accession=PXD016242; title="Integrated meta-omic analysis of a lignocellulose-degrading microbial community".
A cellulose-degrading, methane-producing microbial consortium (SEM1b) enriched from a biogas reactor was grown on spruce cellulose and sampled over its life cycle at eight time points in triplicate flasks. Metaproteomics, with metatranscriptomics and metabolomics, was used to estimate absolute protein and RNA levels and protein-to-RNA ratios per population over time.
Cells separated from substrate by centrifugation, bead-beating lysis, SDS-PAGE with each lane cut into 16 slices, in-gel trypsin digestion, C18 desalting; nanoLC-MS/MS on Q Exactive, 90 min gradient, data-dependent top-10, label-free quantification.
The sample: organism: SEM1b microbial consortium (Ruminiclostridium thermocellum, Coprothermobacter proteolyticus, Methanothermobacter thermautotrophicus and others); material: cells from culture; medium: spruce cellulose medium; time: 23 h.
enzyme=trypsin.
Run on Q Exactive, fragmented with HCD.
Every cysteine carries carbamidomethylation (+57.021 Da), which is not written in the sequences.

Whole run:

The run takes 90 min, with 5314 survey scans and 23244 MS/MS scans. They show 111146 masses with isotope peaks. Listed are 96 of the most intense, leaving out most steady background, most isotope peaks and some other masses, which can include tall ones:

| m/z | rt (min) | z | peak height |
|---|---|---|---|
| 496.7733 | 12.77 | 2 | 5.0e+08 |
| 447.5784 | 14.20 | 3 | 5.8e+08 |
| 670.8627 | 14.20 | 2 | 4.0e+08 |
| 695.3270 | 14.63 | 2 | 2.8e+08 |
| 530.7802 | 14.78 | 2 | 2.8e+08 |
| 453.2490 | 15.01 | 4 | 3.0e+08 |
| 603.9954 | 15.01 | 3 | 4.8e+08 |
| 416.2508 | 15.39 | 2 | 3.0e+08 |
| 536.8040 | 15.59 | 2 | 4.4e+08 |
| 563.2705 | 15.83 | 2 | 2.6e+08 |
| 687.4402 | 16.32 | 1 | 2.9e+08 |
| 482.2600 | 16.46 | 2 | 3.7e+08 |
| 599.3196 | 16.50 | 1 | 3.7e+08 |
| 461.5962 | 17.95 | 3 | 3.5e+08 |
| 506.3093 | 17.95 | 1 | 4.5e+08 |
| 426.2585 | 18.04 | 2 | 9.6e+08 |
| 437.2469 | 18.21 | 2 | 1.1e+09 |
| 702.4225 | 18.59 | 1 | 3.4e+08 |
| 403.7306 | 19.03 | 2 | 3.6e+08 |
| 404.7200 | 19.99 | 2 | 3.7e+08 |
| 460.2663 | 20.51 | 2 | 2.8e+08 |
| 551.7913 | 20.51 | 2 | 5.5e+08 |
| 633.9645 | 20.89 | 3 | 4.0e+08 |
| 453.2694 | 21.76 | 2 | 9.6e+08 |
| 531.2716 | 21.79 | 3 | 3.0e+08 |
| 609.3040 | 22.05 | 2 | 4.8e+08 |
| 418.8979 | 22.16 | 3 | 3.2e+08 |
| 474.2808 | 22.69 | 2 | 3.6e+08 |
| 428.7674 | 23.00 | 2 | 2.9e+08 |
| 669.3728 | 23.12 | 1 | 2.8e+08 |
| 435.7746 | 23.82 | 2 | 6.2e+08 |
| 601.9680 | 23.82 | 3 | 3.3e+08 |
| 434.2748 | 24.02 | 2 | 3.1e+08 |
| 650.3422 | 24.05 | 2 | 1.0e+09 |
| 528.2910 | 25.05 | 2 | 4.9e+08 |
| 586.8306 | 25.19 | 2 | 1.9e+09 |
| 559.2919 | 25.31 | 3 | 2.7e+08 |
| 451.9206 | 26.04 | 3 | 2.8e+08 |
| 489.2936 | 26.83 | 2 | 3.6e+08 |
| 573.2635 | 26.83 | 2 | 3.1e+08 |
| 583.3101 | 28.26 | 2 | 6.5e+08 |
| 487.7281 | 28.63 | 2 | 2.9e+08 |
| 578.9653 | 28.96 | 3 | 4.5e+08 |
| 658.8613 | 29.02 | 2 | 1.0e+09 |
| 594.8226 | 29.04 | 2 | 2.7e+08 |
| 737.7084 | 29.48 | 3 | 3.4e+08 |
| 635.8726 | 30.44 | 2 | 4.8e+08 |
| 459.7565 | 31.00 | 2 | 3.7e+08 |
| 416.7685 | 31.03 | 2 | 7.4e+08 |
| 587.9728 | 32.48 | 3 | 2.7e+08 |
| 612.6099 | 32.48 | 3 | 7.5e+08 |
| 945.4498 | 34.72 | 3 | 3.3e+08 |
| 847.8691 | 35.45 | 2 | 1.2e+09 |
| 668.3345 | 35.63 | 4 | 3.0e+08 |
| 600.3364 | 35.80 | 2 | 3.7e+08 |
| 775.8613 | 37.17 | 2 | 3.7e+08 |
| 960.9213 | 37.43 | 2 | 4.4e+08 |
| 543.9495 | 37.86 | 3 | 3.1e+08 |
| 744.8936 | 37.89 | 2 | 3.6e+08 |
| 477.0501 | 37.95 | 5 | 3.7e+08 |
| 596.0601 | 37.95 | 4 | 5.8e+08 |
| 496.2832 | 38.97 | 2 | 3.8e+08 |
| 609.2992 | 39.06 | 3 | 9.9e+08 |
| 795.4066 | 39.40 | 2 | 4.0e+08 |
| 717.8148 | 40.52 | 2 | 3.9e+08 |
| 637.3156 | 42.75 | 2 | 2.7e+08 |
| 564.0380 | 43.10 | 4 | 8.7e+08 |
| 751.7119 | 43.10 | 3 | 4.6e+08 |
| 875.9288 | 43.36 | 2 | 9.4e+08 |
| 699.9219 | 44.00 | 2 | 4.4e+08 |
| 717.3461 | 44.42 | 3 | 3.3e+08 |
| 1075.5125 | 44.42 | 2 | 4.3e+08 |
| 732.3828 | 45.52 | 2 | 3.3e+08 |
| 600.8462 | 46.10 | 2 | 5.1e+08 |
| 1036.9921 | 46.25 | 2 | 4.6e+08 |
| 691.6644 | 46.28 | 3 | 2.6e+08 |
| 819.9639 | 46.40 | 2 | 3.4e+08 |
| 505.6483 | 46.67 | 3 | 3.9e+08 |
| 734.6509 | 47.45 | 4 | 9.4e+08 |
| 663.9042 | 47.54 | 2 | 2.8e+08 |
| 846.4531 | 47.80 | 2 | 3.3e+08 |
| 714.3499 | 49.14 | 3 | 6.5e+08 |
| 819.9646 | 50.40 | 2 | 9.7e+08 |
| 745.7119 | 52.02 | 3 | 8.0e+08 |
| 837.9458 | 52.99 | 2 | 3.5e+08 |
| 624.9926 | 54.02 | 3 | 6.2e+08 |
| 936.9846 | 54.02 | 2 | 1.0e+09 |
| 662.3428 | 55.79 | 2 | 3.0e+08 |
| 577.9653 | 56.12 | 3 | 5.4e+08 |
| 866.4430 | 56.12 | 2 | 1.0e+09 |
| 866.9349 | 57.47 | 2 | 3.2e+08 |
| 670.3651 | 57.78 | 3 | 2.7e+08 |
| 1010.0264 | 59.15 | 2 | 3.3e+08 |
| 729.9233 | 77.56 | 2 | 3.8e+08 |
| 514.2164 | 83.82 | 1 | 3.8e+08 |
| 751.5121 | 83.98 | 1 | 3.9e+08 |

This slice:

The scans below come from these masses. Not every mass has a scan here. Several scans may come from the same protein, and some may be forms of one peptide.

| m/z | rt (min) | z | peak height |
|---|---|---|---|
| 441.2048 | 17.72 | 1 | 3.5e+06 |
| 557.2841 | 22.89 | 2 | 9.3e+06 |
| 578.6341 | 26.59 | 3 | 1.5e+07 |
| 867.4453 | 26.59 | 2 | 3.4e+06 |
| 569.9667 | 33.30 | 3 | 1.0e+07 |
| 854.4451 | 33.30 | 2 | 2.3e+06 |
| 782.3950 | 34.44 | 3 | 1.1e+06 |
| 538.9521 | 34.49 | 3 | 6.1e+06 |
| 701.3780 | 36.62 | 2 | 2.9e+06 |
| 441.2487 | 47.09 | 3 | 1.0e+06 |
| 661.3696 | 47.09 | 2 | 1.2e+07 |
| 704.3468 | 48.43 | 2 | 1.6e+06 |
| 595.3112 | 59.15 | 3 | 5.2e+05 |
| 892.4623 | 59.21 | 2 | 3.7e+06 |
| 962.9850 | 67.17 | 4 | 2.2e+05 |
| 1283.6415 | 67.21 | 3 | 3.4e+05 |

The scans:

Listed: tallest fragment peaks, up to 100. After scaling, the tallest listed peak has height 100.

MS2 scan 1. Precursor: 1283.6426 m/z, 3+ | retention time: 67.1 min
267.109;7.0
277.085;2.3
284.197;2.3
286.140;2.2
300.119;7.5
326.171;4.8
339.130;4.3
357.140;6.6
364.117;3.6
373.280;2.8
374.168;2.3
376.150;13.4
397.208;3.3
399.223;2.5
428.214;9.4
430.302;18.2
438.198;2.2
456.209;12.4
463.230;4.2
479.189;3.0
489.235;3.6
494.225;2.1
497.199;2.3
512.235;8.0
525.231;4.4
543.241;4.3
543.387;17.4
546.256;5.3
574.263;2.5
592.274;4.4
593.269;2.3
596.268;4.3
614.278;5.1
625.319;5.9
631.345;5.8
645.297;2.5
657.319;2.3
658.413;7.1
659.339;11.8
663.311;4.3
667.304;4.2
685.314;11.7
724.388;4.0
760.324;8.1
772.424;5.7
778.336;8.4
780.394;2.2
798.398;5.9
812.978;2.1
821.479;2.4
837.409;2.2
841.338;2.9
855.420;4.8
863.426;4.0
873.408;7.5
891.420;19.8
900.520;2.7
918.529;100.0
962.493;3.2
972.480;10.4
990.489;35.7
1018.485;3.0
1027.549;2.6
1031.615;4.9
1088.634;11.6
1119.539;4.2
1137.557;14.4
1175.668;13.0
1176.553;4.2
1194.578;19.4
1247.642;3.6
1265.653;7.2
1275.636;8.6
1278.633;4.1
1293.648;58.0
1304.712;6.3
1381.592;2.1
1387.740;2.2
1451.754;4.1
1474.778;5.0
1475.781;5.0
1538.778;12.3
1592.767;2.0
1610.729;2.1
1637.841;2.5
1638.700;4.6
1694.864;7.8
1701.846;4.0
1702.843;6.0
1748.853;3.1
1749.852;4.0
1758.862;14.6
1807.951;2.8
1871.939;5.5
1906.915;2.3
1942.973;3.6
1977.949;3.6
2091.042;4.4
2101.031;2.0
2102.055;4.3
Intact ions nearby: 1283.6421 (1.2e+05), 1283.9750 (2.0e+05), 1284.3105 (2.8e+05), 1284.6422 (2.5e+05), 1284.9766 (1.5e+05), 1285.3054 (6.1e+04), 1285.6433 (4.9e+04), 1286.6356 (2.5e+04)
Ions assigned: 373.280 [y3 +LIK], 430.302 [y4 +G], 543.387 [y5 +L], 658.413 [y6 +D], 821.479 [y7 +Y], 918.529 [y8 +P], 1031.615 [y9 +I], 1088.634 [y10 +G], 1175.668 [y11 +S], 1304.712 [y12 +E], 1451.754 [y13 +M(+15.99)], 1538.778 [y14 +S], 1701.846 [y15 +Y], 1758.862 [y16 +G], 1871.939 [y17 +L], 1942.973 [y18 +A], 1278.633 [y25²⁺], 267.109 [b2 +EH], 463.230 [b4 +PV], 592.274 [b5 +E], 663.311 [b6 +A], 778.336 [b7 +D], 891.420 [b8 +L], 990.489 [b9 +V], 1137.557 [b10 +F], 1194.578 [b11 +G], 1293.648 [b12 +V], 1592.767 [b15 +PDS], 1748.853 [b17 +GV], 1906.915 [b19 +SA], 1977.949 [b20 +A], 2091.042 [b21 +L], 900.520 [y8-H2O], 1387.740 [y13-CH4SO], 1474.778 [y14-CH4SO], 1637.841 [y15-CH4SO], 1694.864 [y16-CH4SO], 1807.951 [y17-CH4SO], 574.263 [b5-H2O], 645.297 [b6-H2O], 760.324 [b7-H2O], 873.408 [b8-H2O], 972.480 [b9-H2O], 1119.539 [b10-H2O], 1275.636 [b12-H2O], 863.426 [a8], 962.493 [a9], 1265.653 [a12], 277.085 [int(M(+15.99)E)], 284.197 [int(LGL)], 286.140 [int(DLG)], 300.119 [int(PDS)], 326.171 [int(PVE)], 357.140 [int(PDSG)], 364.117 [int(SM(+15.99)E)], 376.150 [int(PYD)], 397.208 [int(PVEA)], 399.223 [int(ADLV)], 456.209 [int(PDSGV)], 489.235 [int(IPYD)], 512.235 [int(PVEAD)], 543.241 [int(PDSGVS)], 546.256 [int(PYDLG)], 625.319 [int(PVEADL)], 659.339 [int(PYDLGL)], 1475.781 [y14-CH4SO+i], 1702.843 [y15+i], 1749.852 [b17+i]
Rank 1: EHPVEADLVFGVPDSGVSAALGYSM(+15.99)ESGIPYDLGLIK (high)
Source protein: Amidophosphoribosyltransferase (purF, A3DEV2, Acetivibrio thermocellus)

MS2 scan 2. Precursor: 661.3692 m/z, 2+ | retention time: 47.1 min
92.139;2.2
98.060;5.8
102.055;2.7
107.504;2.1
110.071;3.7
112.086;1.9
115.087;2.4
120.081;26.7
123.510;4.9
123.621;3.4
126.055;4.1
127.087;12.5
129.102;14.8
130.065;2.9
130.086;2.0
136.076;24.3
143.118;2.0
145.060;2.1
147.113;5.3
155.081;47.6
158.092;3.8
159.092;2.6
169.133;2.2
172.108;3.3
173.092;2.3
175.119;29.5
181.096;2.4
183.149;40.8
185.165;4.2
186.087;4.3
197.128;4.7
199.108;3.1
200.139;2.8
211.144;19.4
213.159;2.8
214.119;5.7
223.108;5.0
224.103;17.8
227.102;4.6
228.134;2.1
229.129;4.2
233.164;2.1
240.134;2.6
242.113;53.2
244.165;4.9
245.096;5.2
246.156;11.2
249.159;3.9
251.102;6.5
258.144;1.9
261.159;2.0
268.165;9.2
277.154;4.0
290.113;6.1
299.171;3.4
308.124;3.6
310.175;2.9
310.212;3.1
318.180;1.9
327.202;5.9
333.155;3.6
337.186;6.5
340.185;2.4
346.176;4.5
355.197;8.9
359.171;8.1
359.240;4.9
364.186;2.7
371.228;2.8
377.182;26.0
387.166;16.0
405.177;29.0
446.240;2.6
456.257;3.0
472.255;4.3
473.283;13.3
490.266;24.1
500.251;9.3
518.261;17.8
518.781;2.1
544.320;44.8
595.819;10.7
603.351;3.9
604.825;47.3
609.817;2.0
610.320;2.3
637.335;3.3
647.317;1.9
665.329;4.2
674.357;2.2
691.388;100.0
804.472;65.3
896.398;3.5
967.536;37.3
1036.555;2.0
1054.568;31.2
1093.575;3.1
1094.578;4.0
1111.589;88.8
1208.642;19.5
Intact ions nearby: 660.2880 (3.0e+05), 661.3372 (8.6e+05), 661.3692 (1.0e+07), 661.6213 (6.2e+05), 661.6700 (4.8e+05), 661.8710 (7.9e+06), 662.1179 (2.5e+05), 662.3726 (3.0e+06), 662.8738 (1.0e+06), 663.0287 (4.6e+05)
Ions assigned: 175.119 [y1 +R], 246.156 [y2 +A], 359.240 [y3 +I], 473.283 [y4 +N], 544.320 [y5 +A], 691.388 [y6 +F], 804.472 [y7 +L], 967.536 [y8 +Y], 1054.568 [y9 +S], 1111.589 [y10 +G], 1208.642 [y11 +P], 604.825 [y11²⁺], 211.144 [b2 +LP], 268.165 [b3 +G], 355.197 [b4 +S], 518.261 [b5 +Y], 158.092 [y1-NH3], 229.129 [y2-NH3], 456.257 [y4-NH3], 674.357 [y6-NH3], 1036.555 [y9-H2O], 518.781 [y9-H2O²⁺], 1093.575 [y10-H2O], 595.819 [y11-H2O²⁺], 337.186 [b4-H2O], 500.251 [b5-H2O], 183.149 [a2], 327.202 [a4], 490.266 [a5], 127.087 [int(PG-CO)], 145.060 [int(GS)], 155.081 [int(PG)], 186.087 [int(AN)], 200.139 [int(NI-CO)], 223.108 [int(SY-CO)], 224.103 [int(PGS-H2O)], 228.134 [int(NI)], 233.164 [int(LF-CO)], 242.113 [int(PGS)], 249.159 [int(YL-CO)], 251.102 [int(SY)], 261.159 [int(LF)], 277.154 [int(YL)], 290.113 [int(GSY-H2O)], 299.171 [int(ANI)], 308.124 [int(GSY)], 333.155 [int(FAN)], 346.176 [int(SYL-H2O)], 364.186 [int(SYL)], 405.177 [int(PGSY)], 446.240 [int(LFAN)], 665.329 [int(PGSYLF)], 112.086 [imm. R-NH3], 120.081 [imm. F], 136.076 [imm. Y], 1094.578 [y10-H2O+i]
Rank 1: LPGSYLFANIAR (high)
Source protein: LL-diaminopimelate aminotransferase (dapL1, L7VMI1, Thermoclostridium stercorarium)

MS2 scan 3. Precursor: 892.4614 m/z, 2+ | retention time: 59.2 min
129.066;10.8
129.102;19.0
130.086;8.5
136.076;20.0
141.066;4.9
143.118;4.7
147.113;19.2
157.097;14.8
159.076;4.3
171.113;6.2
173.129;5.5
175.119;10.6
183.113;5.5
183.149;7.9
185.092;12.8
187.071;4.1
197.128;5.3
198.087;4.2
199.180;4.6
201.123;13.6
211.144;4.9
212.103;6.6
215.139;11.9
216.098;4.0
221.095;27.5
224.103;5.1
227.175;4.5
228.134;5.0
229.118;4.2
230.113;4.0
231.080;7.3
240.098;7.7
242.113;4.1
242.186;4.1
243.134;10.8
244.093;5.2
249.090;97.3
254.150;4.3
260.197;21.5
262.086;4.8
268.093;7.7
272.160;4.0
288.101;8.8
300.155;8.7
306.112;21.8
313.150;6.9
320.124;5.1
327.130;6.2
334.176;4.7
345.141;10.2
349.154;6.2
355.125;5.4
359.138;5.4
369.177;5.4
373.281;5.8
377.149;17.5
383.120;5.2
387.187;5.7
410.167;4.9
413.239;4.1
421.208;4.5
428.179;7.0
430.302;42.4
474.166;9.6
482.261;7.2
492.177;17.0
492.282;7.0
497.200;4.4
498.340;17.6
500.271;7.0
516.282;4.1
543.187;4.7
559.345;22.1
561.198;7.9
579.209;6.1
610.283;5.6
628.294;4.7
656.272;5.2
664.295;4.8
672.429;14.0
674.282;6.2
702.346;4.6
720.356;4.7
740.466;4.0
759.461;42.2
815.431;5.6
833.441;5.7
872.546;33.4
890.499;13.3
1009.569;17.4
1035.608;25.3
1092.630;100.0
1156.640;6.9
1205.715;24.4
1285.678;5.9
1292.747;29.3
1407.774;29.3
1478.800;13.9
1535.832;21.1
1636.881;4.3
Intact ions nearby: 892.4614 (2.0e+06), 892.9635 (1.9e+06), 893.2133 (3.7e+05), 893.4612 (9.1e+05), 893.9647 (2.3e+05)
Ions assigned: 147.113 [y1 +K], 260.197 [y2 +L], 373.281 [y3 +L], 430.302 [y4 +G], 559.345 [y5 +E], 672.429 [y6 +L], 759.461 [y7 +S], 872.546 [y8 +L], 1035.608 [y9 +Y], 1092.630 [y10 +G], 1205.715 [y11 +L], 1292.747 [y12 +S], 1407.774 [y13 +D], 1478.800 [y14 +A], 1535.832 [y15 +G], 1636.881 [y16 +T], 249.090 [b2 +M(+15.99)T], 306.112 [b3 +G], 377.149 [b4 +A], 492.177 [b5 +D], 579.209 [b6 +S], 129.102 [y1-H2O], 130.086 [y1-NH3], 242.186 [y2-H2O], 185.092 [b2-CH4SO], 231.080 [b2-H2O], 242.113 [b3-CH4SO], 288.101 [b3-H2O], 313.150 [b4-CH4SO], 359.138 [b4-H2O], 428.179 [b5-CH4SO], 474.166 [b5-H2O], 561.198 [b6-H2O], 628.294 [b7-CH4SO], 674.282 [b7-H2O], 221.095 [a2], 349.154 [a4], 129.066 [int(GA)], 141.066 [int(TG-H2O)], 143.118 [int(LG-CO)], 159.076 [int(TG)], 171.113 [int(LG)], 173.129 [int(SL-CO)], 183.113 [int(SL-H2O)], 187.071 [int(AD)], 199.180 [int(LL-CO)], 201.123 [int(SL)], 212.103 [int(TGA-H2O)], 215.139 [int(LE-CO)], 227.175 [int(LL)], 230.113 [int(TGA)], 243.134 [int(LE)], 244.093 [int(GAD)], 300.155 [int(LEG)], 334.176 [int(LGY)], 345.141 [int(TGAD)], 387.187 [int(ADSL)], 413.239 [int(LEGL)], 421.208 [int(SLGY)], 136.076 [imm. Y]
Rank 1: M(+15.99)TGADSLGYLSLEGLLK (high)
Source protein: Amidophosphoribosyltransferase (purF, A3DEV2, Acetivibrio thermocellus)

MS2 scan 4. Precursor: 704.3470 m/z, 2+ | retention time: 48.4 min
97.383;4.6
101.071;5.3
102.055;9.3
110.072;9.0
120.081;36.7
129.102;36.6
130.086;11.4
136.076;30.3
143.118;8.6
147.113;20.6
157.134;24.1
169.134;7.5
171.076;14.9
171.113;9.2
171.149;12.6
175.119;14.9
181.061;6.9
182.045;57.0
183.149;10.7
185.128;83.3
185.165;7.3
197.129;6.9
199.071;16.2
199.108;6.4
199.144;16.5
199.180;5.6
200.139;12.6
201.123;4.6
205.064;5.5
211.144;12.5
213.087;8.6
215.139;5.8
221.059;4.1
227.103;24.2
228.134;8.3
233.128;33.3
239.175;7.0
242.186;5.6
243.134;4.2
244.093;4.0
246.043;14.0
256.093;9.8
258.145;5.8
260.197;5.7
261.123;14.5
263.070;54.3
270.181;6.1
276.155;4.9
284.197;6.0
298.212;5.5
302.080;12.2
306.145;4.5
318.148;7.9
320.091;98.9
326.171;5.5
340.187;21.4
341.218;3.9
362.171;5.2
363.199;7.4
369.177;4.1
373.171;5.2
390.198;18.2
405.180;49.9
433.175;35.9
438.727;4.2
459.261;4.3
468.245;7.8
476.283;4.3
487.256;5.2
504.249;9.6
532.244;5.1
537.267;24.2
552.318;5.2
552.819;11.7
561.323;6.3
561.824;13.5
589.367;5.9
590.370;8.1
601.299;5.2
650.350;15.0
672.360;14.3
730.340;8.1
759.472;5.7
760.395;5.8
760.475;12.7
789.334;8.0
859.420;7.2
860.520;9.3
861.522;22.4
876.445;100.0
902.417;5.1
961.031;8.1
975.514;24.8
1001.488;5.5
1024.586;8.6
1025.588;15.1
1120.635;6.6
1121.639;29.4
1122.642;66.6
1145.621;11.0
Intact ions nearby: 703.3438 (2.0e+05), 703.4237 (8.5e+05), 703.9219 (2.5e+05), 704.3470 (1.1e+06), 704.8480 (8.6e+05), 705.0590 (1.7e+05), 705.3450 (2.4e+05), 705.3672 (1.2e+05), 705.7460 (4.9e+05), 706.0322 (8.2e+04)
Ions assigned: 147.113 [y1 +K], 276.155 [y2 +E], 390.198 [y3 +N], 537.267 [y4 +F], 650.350 [y5 +I], 876.445 [y7 +PE], 438.727 [y7²⁺], 975.514 [y8 +V], 1145.621 [y10 +GL], 263.070 [b2 +DM(+15.99)], 320.091 [b3 +G], 433.175 [b4 +L], 532.244 [b5 +V], 129.102 [y1-H2O], 130.086 [y1-NH3], 258.145 [y2-H2O], 373.171 [y3-NH3], 859.420 [y7-NH3], 199.071 [b2-CH4SO], 256.093 [b3-CH4SO], 302.080 [b3-H2O], 369.177 [b4-CH4SO], 468.245 [b5-CH4SO], 405.180 [a4], 504.249 [a5], 270.181 [int(GLV)], 318.148 [int(M(+15.99)GL)], 326.171 [int(VPE)], 340.187 [int(PEI)], 487.256 [int(PEIF)], 601.299 [int(PEIFN)], 730.340 [int(PEIFNE)], 102.055 [imm. E], 120.081 [imm. F]
Rank 1: DM(+15.99)GLVPEIFNEK (high)
Source protein: Amidophosphoribosyltransferase (purF, A3DEV2, Acetivibrio thermocellus)

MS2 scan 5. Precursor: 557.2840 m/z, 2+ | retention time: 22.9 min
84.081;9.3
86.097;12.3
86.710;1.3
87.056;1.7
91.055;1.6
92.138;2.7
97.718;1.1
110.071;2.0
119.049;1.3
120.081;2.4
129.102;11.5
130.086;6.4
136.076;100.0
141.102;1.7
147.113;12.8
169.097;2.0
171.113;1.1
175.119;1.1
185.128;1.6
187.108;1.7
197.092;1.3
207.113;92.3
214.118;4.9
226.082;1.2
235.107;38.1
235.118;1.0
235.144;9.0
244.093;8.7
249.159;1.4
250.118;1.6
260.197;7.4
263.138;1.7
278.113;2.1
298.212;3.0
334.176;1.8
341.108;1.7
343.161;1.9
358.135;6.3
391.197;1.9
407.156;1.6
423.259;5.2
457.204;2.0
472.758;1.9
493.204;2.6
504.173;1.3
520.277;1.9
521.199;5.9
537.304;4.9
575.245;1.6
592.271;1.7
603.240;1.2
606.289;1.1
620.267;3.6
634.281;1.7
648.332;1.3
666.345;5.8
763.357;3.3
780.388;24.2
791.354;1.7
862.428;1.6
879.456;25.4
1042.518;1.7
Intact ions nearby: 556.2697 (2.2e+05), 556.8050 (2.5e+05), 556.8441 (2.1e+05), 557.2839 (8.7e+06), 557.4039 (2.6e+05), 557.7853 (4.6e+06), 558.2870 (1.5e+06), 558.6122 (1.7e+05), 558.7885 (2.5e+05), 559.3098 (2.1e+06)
Ions assigned: 147.113 [y1 +K], 260.197 [y2 +L], 423.259 [y3 +Y], 537.304 [y4 +N], 666.345 [y5 +E], 780.388 [y6 +N], 879.456 [y7 +V], 1042.518 [y8 +Y], 235.107 [b2 +AY], 334.176 [b3 +V], 129.102 [y1-H2O], 130.086 [y1-NH3], 520.277 [y4-NH3], 648.332 [y5-H2O], 763.357 [y6-NH3], 862.428 [y7-NH3], 207.113 [a2], 214.118 [int(VN)], 226.082 [int(NE-H2O)], 235.144 [int(YV-CO)], 244.093 [int(NE)], 250.118 [int(NY-CO)], 263.138 [int(YV)], 278.113 [int(NY)], 343.161 [int(VNE)], 358.135 [int(NEN)], 391.197 [int(NYL)], 407.156 [int(ENY)], 457.204 [int(VNEN)], 521.199 [int(NENY)], 84.081 [imm. K-NH3], 86.097 [imm. L/I], 87.056 [imm. N], 136.076 [imm. Y]
Rank 1: AYVNENYLK (high)
Source protein: LL-diaminopimelate aminotransferase (dapL1, L7VMI1, Thermoclostridium stercorarium)

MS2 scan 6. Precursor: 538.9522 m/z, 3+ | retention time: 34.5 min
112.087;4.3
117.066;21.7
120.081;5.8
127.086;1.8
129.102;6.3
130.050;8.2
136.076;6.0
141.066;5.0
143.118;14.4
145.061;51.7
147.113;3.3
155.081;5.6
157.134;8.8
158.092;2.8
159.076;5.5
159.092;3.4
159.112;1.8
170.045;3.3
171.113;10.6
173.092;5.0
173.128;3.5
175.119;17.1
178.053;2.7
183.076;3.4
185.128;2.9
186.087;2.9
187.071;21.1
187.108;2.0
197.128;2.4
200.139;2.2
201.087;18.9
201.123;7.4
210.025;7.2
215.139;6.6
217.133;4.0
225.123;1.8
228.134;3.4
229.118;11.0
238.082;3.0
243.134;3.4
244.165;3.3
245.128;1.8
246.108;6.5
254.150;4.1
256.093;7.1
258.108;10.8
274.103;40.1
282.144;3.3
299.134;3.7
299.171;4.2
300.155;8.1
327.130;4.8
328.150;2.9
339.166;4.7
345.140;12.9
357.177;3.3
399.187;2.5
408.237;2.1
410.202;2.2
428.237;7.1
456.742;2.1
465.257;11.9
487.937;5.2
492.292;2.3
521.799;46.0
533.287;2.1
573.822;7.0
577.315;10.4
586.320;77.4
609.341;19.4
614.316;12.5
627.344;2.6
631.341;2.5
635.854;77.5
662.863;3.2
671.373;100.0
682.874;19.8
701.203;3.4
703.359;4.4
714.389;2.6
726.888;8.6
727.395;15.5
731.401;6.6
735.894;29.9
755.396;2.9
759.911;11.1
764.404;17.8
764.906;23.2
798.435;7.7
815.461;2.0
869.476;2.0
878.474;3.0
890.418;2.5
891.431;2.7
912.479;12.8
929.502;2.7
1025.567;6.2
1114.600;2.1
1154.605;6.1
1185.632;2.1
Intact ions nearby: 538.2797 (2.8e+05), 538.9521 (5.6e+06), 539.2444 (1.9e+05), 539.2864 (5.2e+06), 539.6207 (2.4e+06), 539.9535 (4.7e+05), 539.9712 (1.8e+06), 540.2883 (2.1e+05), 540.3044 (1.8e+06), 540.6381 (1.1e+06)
Ions assigned: 175.119 [y1 +R], 631.341 [y4 +WNR], 815.461 [y6 +AL], 408.237 [y6²⁺], 929.502 [y7 +N], 465.257 [y7²⁺], 521.799 [y8²⁺ +L], 586.320 [y9²⁺ +E], 635.854 [y10²⁺ +V], 671.373 [y11²⁺ +A], 735.894 [y12²⁺ +E], 764.404 [y13²⁺ +G], 145.061 [b2 +SG], 274.103 [b3 +E], 345.140 [b4 +A], 158.092 [y1-NH3], 428.237 [y3-NH3], 614.316 [y4-NH3], 727.395 [y5-NH3], 798.435 [y6-NH3], 912.479 [y7-NH3], 456.742 [y7-NH3²⁺], 1025.567 [y8-NH3], 1154.605 [y9-NH3], 577.315 [y9-H2O²⁺], 627.344 [y10-NH3²⁺], 662.863 [y11-NH3²⁺], 726.888 [y12-H2O²⁺], 755.396 [y13-H2O²⁺], 256.093 [b3-H2O], 327.130 [b4-H2O], 117.066 [a2], 246.108 [a3], 143.118 [int(AV-CO)], 157.134 [int(AL-CO)], 159.076 [int(GE-CO)], 171.113 [int(AV)], 173.092 [int(EA-CO)], 183.076 [int(EA-H2O)], 185.128 [int(AL)], 186.087 [int(NA)], 187.071 [int(GE)], 200.139 [int(LN-CO)], 201.087 [int(EA)], 201.123 [int(VE-CO)], 215.139 [int(EL-CO)], 225.123 [int(EL-H2O)], 228.134 [int(LN)], 229.118 [int(VE)], 243.134 [int(EL)], 258.108 [int(GEA)], 282.144 [int(EAV-H2O)], 299.171 [int(LNA)], 300.155 [int(EAV)], 339.166 [int(ELN-H2O)], 357.177 [int(ELN)], 112.087 [imm. R-NH3], 159.092 [imm. W], 764.906 [y13²⁺+i]
Rank 1: SGEAVELNALWNRR (high)
Source protein: LL-diaminopimelate aminotransferase (dapL1, L7VMI1, Thermoclostridium stercorarium)

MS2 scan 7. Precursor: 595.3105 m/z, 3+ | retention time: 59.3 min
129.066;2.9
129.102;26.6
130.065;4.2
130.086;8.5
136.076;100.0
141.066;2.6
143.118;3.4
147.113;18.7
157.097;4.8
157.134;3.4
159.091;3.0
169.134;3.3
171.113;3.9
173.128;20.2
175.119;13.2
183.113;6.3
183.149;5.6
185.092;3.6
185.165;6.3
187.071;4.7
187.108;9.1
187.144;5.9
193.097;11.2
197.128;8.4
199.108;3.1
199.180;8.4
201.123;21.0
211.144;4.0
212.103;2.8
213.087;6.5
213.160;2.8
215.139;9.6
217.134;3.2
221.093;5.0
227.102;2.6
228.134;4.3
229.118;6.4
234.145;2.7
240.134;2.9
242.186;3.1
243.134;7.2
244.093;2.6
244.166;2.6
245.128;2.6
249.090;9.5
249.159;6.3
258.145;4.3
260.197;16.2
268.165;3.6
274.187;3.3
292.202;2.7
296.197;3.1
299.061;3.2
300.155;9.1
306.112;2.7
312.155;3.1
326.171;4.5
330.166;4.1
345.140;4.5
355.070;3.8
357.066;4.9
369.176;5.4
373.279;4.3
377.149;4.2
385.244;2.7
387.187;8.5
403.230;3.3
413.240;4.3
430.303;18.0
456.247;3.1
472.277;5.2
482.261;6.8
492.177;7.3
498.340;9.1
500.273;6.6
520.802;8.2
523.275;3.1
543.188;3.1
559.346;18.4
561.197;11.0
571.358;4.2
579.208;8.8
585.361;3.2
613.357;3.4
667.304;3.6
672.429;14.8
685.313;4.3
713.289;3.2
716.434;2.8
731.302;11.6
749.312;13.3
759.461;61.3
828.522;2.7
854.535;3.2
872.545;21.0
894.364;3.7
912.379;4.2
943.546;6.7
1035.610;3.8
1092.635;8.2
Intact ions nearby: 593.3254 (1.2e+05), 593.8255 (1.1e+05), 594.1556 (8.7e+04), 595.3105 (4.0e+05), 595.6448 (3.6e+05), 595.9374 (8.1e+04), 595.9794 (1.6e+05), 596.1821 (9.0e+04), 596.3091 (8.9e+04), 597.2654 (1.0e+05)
Same neutral mass as scan 3, in a different charge state and at about the same time. The peaks in common include scan 3's y3, y4, y5, y6, y7, y8, y9 and y10.
Ions assigned: 147.113 [y1 +K], 260.197 [y2 +L], 373.279 [y3 +L], 187.144 [y3²⁺], 430.303 [y4 +G], 559.346 [y5 +E], 672.429 [y6 +L], 759.461 [y7 +S], 872.545 [y8 +L], 1035.610 [y9 +Y], 1092.635 [y10 +G], 249.090 [b2 +M(+15.99)T], 306.112 [b3 +G], 377.149 [b4 +A], 492.177 [b5 +D], 579.208 [b6 +S], 749.312 [b8 +LG], 912.379 [b9 +Y], 129.102 [y1-H2O], 130.086 [y1-NH3], 242.186 [y2-H2O], 854.535 [y8-H2O], 185.092 [b2-CH4SO], 561.197 [b6-H2O], 685.313 [b8-CH4SO], 731.302 [b8-H2O], 894.364 [b9-H2O], 221.093 [a2], 129.066 [int(GA)], 143.118 [int(LG-CO)], 171.113 [int(LG)], 173.128 [int(SL-CO)], 183.113 [int(SL-H2O)], 187.071 [int(AD)], 201.123 [int(SL)], 215.139 [int(LE-CO)], 240.134 [int(SLG-H2O)], 243.134 [int(LE)], 244.093 [int(GAD)], 258.145 [int(SLG)], 300.155 [int(LEG)], 312.155 [int(SLE-H2O)], 330.166 [int(SLE)], 345.140 [int(TGAD)], 387.187 [int(ADSL)], 413.240 [int(LEGL)], 136.076 [imm. Y]
Rank 1: M(+15.99)TGADSLGYLSLEGLLK (high)
Source protein: Amidophosphoribosyltransferase (purF, A3DEV2, Acetivibrio thermocellus)

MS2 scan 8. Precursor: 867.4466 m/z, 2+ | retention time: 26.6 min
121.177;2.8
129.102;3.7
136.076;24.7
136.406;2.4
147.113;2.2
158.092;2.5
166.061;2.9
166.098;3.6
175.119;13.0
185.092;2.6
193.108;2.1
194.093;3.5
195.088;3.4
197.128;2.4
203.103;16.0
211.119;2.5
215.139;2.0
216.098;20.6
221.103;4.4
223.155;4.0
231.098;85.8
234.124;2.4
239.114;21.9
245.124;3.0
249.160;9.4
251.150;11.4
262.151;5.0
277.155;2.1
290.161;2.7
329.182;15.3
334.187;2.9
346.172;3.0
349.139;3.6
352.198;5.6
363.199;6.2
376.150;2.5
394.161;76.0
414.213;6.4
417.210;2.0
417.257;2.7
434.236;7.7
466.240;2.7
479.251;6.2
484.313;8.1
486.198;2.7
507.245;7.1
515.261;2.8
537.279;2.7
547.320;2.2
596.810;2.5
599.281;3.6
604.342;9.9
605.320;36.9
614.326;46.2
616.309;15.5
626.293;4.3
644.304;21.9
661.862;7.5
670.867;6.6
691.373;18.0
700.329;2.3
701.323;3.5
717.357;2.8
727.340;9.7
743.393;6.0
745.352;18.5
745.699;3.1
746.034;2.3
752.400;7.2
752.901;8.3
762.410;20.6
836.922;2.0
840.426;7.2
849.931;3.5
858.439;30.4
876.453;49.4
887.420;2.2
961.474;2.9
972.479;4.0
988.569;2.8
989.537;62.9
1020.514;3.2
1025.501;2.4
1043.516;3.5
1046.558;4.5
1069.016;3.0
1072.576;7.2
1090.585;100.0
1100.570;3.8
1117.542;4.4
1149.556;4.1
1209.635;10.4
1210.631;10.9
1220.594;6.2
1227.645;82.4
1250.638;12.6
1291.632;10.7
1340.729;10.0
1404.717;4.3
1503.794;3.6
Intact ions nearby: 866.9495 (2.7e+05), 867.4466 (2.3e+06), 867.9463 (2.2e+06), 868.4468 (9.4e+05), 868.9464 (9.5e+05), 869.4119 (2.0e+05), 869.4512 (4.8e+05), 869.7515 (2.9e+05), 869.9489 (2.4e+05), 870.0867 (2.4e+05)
Ions assigned: 147.113 [y1 +K], 1020.514 [y8], 1149.556 [y9 +E], 1220.594 [y10 +A], 1291.632 [y11 +A], 1404.717 [y12 +I], 216.098 [b2 +SQ], 329.182 [b3 +L], 129.102 [y1-H2O], 858.439 [prec-NH3²⁺]
Rank 1: SQLIAAECSVEEIRK via the M+1 peak (very low)
Source protein: Amidophosphoribosyltransferase (purF, A3DEV2, Acetivibrio thermocellus), if the peptide is right

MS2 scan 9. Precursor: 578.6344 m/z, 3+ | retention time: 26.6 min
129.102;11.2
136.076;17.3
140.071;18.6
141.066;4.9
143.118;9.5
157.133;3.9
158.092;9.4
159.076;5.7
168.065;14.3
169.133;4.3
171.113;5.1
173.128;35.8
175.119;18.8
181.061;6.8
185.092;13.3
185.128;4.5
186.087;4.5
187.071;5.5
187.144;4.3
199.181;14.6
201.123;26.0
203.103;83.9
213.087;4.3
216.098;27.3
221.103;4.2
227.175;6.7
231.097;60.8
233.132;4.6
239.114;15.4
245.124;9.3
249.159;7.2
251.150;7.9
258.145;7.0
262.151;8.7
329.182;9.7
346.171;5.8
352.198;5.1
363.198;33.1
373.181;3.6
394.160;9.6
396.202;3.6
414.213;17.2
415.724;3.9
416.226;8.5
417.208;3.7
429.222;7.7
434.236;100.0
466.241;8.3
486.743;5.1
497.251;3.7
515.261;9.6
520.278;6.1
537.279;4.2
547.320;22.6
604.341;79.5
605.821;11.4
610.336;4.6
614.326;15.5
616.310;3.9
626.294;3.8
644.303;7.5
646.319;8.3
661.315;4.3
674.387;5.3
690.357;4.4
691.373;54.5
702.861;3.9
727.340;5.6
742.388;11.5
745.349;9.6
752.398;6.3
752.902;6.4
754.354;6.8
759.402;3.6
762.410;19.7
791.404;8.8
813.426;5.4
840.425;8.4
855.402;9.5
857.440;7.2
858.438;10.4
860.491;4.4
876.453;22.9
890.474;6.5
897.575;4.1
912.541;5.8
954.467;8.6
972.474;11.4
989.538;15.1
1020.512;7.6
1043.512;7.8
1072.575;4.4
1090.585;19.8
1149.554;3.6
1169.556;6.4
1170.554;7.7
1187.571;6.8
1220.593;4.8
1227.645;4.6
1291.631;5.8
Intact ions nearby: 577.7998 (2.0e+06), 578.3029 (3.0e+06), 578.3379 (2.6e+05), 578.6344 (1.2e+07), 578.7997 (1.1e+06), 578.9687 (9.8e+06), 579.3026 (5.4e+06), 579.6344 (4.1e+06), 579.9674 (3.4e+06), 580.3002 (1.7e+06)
Ions assigned: 674.387 [y5], 860.491 [y7 +SV], 1020.512 [y8 +C], 1149.554 [y9 +E], 1220.593 [y10 +A], 1291.631 [y11 +A], 646.319 [y11²⁺], 702.861 [y12²⁺ +I], 759.402 [y13²⁺ +L], 216.098 [b2 +SQ], 329.182 [b3 +L], 129.102 [y1-H2O], 855.402 [b8-H2O], 1170.554 [b11-H2O]
Rank 1: SQLIAAECSVEEIRK via the M+1 peak (fairly high)
Source protein: Amidophosphoribosyltransferase (purF, A3DEV2, Acetivibrio thermocellus)

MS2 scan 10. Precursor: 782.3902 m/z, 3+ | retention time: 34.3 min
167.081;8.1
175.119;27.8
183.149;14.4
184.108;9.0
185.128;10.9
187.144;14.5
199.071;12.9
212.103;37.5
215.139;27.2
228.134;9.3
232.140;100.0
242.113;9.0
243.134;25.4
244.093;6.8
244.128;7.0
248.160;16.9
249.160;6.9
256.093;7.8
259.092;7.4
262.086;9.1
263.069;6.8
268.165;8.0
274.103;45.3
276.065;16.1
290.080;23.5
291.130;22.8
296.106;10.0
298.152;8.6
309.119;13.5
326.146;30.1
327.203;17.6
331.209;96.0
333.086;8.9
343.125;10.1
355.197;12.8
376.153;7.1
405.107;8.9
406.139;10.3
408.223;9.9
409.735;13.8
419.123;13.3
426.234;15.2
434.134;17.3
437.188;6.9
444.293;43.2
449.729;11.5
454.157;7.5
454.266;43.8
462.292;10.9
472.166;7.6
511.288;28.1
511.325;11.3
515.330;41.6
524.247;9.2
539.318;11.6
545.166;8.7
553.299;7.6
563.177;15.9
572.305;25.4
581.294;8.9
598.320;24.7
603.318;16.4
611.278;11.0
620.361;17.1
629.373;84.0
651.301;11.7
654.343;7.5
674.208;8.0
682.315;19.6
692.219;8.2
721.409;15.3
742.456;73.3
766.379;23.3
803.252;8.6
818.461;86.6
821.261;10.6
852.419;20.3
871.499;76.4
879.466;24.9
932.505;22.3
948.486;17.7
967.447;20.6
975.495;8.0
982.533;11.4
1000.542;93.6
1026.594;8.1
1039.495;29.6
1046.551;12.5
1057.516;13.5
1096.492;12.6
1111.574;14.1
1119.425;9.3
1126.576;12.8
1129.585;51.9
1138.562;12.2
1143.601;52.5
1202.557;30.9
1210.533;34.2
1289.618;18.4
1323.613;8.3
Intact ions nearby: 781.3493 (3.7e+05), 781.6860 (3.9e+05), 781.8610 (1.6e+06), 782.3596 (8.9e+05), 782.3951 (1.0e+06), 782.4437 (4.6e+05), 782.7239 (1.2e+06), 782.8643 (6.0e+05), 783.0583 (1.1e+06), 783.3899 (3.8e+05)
Ions assigned: 248.160 [y2 +TK], 462.292 [y4 +TL], 620.361 [y6 +GT], 721.409 [y7 +T], 818.461 [y8 +P], 409.735 [y8²⁺], 932.505 [y9 +N], 1046.551 [y10 +N], 1143.601 [y11 +P], 572.305 [y11²⁺], 603.318 [b5], 766.379 [b6 +Y], 879.466 [b7 +L], 1039.495 [b8 +C], 1202.557 [b9 +Y], 1126.576 [y11-NH3], 426.234 [b4-CH4SO], 539.318 [b5-CH4SO], 975.495 [b8-CH4SO], 1138.562 [b9-CH4SO], 326.146 [int(PNN)], 376.153 [int(DM(+15.99)I)], 437.188 [int(YLC)], 524.247 [int(PNNPT)]
Rank 1: KVDM(+15.99)IYLCYPNNPTGTTLTK (high)
Source protein: LL-diaminopimelate aminotransferase (dapL1, L7VMI1, Thermoclostridium stercorarium)

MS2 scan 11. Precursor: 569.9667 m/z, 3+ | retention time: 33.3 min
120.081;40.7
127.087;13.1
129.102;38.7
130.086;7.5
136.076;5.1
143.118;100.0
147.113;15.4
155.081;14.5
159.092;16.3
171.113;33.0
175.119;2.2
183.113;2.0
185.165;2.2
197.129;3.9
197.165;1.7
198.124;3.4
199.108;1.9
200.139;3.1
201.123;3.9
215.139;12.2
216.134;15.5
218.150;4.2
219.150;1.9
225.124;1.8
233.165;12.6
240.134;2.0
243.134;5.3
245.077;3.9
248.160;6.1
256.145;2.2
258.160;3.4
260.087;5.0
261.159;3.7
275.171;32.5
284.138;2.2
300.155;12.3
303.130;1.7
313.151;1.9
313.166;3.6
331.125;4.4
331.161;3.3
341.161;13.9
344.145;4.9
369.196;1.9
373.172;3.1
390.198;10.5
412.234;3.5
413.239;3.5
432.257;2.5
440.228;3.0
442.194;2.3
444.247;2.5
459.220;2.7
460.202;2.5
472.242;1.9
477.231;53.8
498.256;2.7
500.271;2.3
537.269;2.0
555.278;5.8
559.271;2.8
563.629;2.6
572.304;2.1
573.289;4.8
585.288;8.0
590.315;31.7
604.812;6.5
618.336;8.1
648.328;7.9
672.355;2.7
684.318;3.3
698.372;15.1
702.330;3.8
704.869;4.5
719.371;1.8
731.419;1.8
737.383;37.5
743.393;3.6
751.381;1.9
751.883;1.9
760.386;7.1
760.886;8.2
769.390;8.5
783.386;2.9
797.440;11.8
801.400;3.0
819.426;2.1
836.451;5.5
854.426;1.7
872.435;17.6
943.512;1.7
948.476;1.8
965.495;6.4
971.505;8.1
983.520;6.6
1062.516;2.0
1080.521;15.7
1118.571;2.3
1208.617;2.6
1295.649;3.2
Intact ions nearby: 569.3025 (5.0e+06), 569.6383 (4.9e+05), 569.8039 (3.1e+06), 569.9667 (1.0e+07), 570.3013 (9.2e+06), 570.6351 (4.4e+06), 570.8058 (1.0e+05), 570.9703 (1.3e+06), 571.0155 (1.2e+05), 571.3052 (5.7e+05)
Ions assigned: 147.113 [y1 +K], 218.150 [y2 +A], 275.171 [y3 +G], 390.198 [y4 +D], 477.231 [y5 +S], 590.315 [y6 +I], 737.383 [y7 +F], 369.196 [y7²⁺], 836.451 [y8 +V], 965.495 [y9 +E], 1080.521 [y10 +D], 1208.617 [y11 +K], 604.812 [y11²⁺], 1295.649 [y12 +S], 648.328 [y12²⁺], 704.869 [y13²⁺ +L], 769.390 [y14²⁺ +E], 171.113 [b2 +GI], 300.155 [b3 +E], 413.239 [b4 +L], 500.271 [b5 +S], 743.393 [b7 +KD], 872.435 [b8 +E], 971.505 [b9 +V], 1118.571 [b10 +F], 129.102 [y1-H2O], 130.086 [y1-NH3], 200.139 [y2-H2O], 201.123 [y2-NH3], 373.172 [y4-NH3], 459.220 [y5-H2O], 460.202 [y5-NH3], 572.304 [y6-H2O], 573.289 [y6-NH3], 719.371 [y7-H2O], 819.426 [y8-NH3], 948.476 [y9-NH3], 1062.516 [y10-H2O], 760.386 [y14-H2O²⁺], 854.426 [b8-H2O], 143.118 [a2], 943.512 [a9], 198.124 [int(SK-H2O)], 215.139 [int(IE-CO)], 216.134 [int(SK)], 225.124 [int(IE-H2O)], 233.165 [int(FI-CO)], 243.134 [int(IE)], 245.077 [int(DE)], 260.087 [int(SDG)], 261.159 [int(FI)], 313.151 [int(SKD-H2O)], 331.125 [int(SDGA)], 331.161 [int(SKD)], 344.145 [int(DEV)], 444.247 [int(LSKD)], 472.242 [int(KDEV)], 120.081 [imm. F], 760.886 [y14-H2O²⁺+i]
Rank 1: GIELSKDEVFISDGAK (high)
Source protein: LL-diaminopimelate aminotransferase (dapL1, L7VMI1, Thermoclostridium stercorarium)

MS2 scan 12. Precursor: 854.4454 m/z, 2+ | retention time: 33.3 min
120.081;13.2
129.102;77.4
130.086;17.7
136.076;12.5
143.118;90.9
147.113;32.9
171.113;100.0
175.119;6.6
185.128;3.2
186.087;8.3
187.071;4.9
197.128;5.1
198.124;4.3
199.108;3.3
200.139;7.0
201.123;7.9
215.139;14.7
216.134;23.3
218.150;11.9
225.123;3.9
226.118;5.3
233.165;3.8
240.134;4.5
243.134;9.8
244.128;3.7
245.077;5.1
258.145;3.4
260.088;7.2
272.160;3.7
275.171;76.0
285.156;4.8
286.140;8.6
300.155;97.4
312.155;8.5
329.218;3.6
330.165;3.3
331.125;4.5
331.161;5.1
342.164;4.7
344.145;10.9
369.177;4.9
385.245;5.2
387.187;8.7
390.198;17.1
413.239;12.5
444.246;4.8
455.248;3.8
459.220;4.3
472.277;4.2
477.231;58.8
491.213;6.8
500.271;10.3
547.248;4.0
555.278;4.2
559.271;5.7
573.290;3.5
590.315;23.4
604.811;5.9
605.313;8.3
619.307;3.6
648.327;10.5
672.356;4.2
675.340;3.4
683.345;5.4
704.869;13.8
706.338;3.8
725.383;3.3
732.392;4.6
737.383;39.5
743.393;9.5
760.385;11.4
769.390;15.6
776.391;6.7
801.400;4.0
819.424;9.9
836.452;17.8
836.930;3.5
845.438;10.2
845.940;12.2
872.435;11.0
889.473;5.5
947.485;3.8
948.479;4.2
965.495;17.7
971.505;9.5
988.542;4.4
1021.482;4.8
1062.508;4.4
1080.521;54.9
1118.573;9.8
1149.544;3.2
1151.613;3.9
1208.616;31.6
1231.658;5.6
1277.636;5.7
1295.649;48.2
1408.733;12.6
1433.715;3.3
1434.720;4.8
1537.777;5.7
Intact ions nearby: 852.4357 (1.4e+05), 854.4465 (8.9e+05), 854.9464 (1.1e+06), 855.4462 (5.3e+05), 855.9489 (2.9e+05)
The same neutral mass as scan 11, at another charge and at about the same time. Recurring here: scan 11's y9, y10, y11, y11²⁺, y12, y12²⁺, y13²⁺ and y14²⁺.
Ions assigned: 147.113 [y1 +K], 218.150 [y2 +A], 275.171 [y3 +G], 390.198 [y4 +D], 477.231 [y5 +S], 590.315 [y6 +I], 737.383 [y7 +F], 836.452 [y8 +V], 965.495 [y9 +E], 1080.521 [y10 +D], 1208.616 [y11 +K], 604.811 [y11²⁺], 1295.649 [y12 +S], 648.327 [y12²⁺], 1408.733 [y13 +L], 704.869 [y13²⁺], 1537.777 [y14 +E], 769.390 [y14²⁺], 171.113 [b2 +GI], 300.155 [b3 +E], 413.239 [b4 +L], 500.271 [b5 +S], 743.393 [b7 +KD], 872.435 [b8 +E], 971.505 [b9 +V], 1118.573 [b10 +F], 1231.658 [b11 +I], 1433.715 [b13 +SD], 129.102 [y1-H2O], 130.086 [y1-NH3], 200.139 [y2-H2O], 201.123 [y2-NH3], 258.145 [y3-NH3], 459.220 [y5-H2O], 573.290 [y6-NH3], 819.424 [y8-NH3], 947.485 [y9-H2O], 1062.508 [y10-H2O], 1277.636 [y12-H2O], 760.385 [y14-H2O²⁺], 725.383 [b7-H2O], 143.118 [a2], 272.160 [a3], 385.245 [a4], 472.277 [a5], 845.438 [prec-H2O²⁺], 198.124 [int(SK-H2O)], 215.139 [int(IE-CO)], 216.134 [int(SK)], 225.123 [int(IE-H2O)], 243.134 [int(IE)], 244.128 [int(KD)], 245.077 [int(DE)], 260.088 [int(SDG)], 312.155 [int(ELS-H2O)], 329.218 [int(LSK)], 330.165 [int(ELS)], 331.125 [int(SDGA)], 331.161 [int(SKD)], 344.145 [int(DEV)], 444.246 [int(LSKD)], 491.213 [int(DEVF)], 120.081 [imm. F], 605.313 [y11²⁺+i], 845.940 [prec-H2O²⁺+i], 1434.720 [b13+i]
Rank 1: GIELSKDEVFISDGAK (high)
Source protein: LL-diaminopimelate aminotransferase (dapL1, L7VMI1, Thermoclostridium stercorarium)

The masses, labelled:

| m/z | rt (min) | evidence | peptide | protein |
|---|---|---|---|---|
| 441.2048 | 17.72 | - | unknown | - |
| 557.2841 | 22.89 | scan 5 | AYVNENYLK | dapL1 |
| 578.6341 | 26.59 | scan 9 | SQLIAAECSVEEIRK via the M+1 peak | purF |
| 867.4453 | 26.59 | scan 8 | SQLIAAECSVEEIRK via the M+1 peak (only a guess) | purF, if the peptide is right |
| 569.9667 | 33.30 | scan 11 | GIELSKDEVFISDGAK | dapL1 |
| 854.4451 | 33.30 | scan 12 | GIELSKDEVFISDGAK | dapL1 |
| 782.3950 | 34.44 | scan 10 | KVDM(+15.99)IYLCYPNNPTGTTLTK | dapL1 |
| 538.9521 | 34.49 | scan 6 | SGEAVELNALWNRR | dapL1 |
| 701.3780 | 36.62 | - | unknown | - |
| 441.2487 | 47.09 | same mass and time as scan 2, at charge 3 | LPGSYLFANIAR | dapL1 |
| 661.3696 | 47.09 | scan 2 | LPGSYLFANIAR | dapL1 |
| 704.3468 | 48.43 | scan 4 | DM(+15.99)GLVPEIFNEK | purF |
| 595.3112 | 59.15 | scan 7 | M(+15.99)TGADSLGYLSLEGLLK | purF |
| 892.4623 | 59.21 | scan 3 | M(+15.99)TGADSLGYLSLEGLLK | purF |
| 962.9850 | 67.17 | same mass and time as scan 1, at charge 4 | EHPVEADLVFGVPDSGVSAALGYSM(+15.99)ESGIPYDLGLIK | purF |
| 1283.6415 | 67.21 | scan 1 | EHPVEADLVFGVPDSGVSAALGYSM(+15.99)ESGIPYDLGLIK | purF |

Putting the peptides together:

- Scans 1, 3, 4, 7 and 9: 4 peptides of Amidophosphoribosyltransferase (purF, A3DEV2, Acetivibrio thermocellus). These scans cover residues 78-89, 302-338 and 425-456 of its 488 residues. Scan 8 may belong here too.
- Scans 2, 5, 6, 10, 11 and 12: 5 peptides of LL-diaminopimelate aminotransferase (dapL1, L7VMI1, Thermoclostridium stercorarium). These scans cover residues 2-22, 94-109, 177-196 and 274-287 of its 411 residues.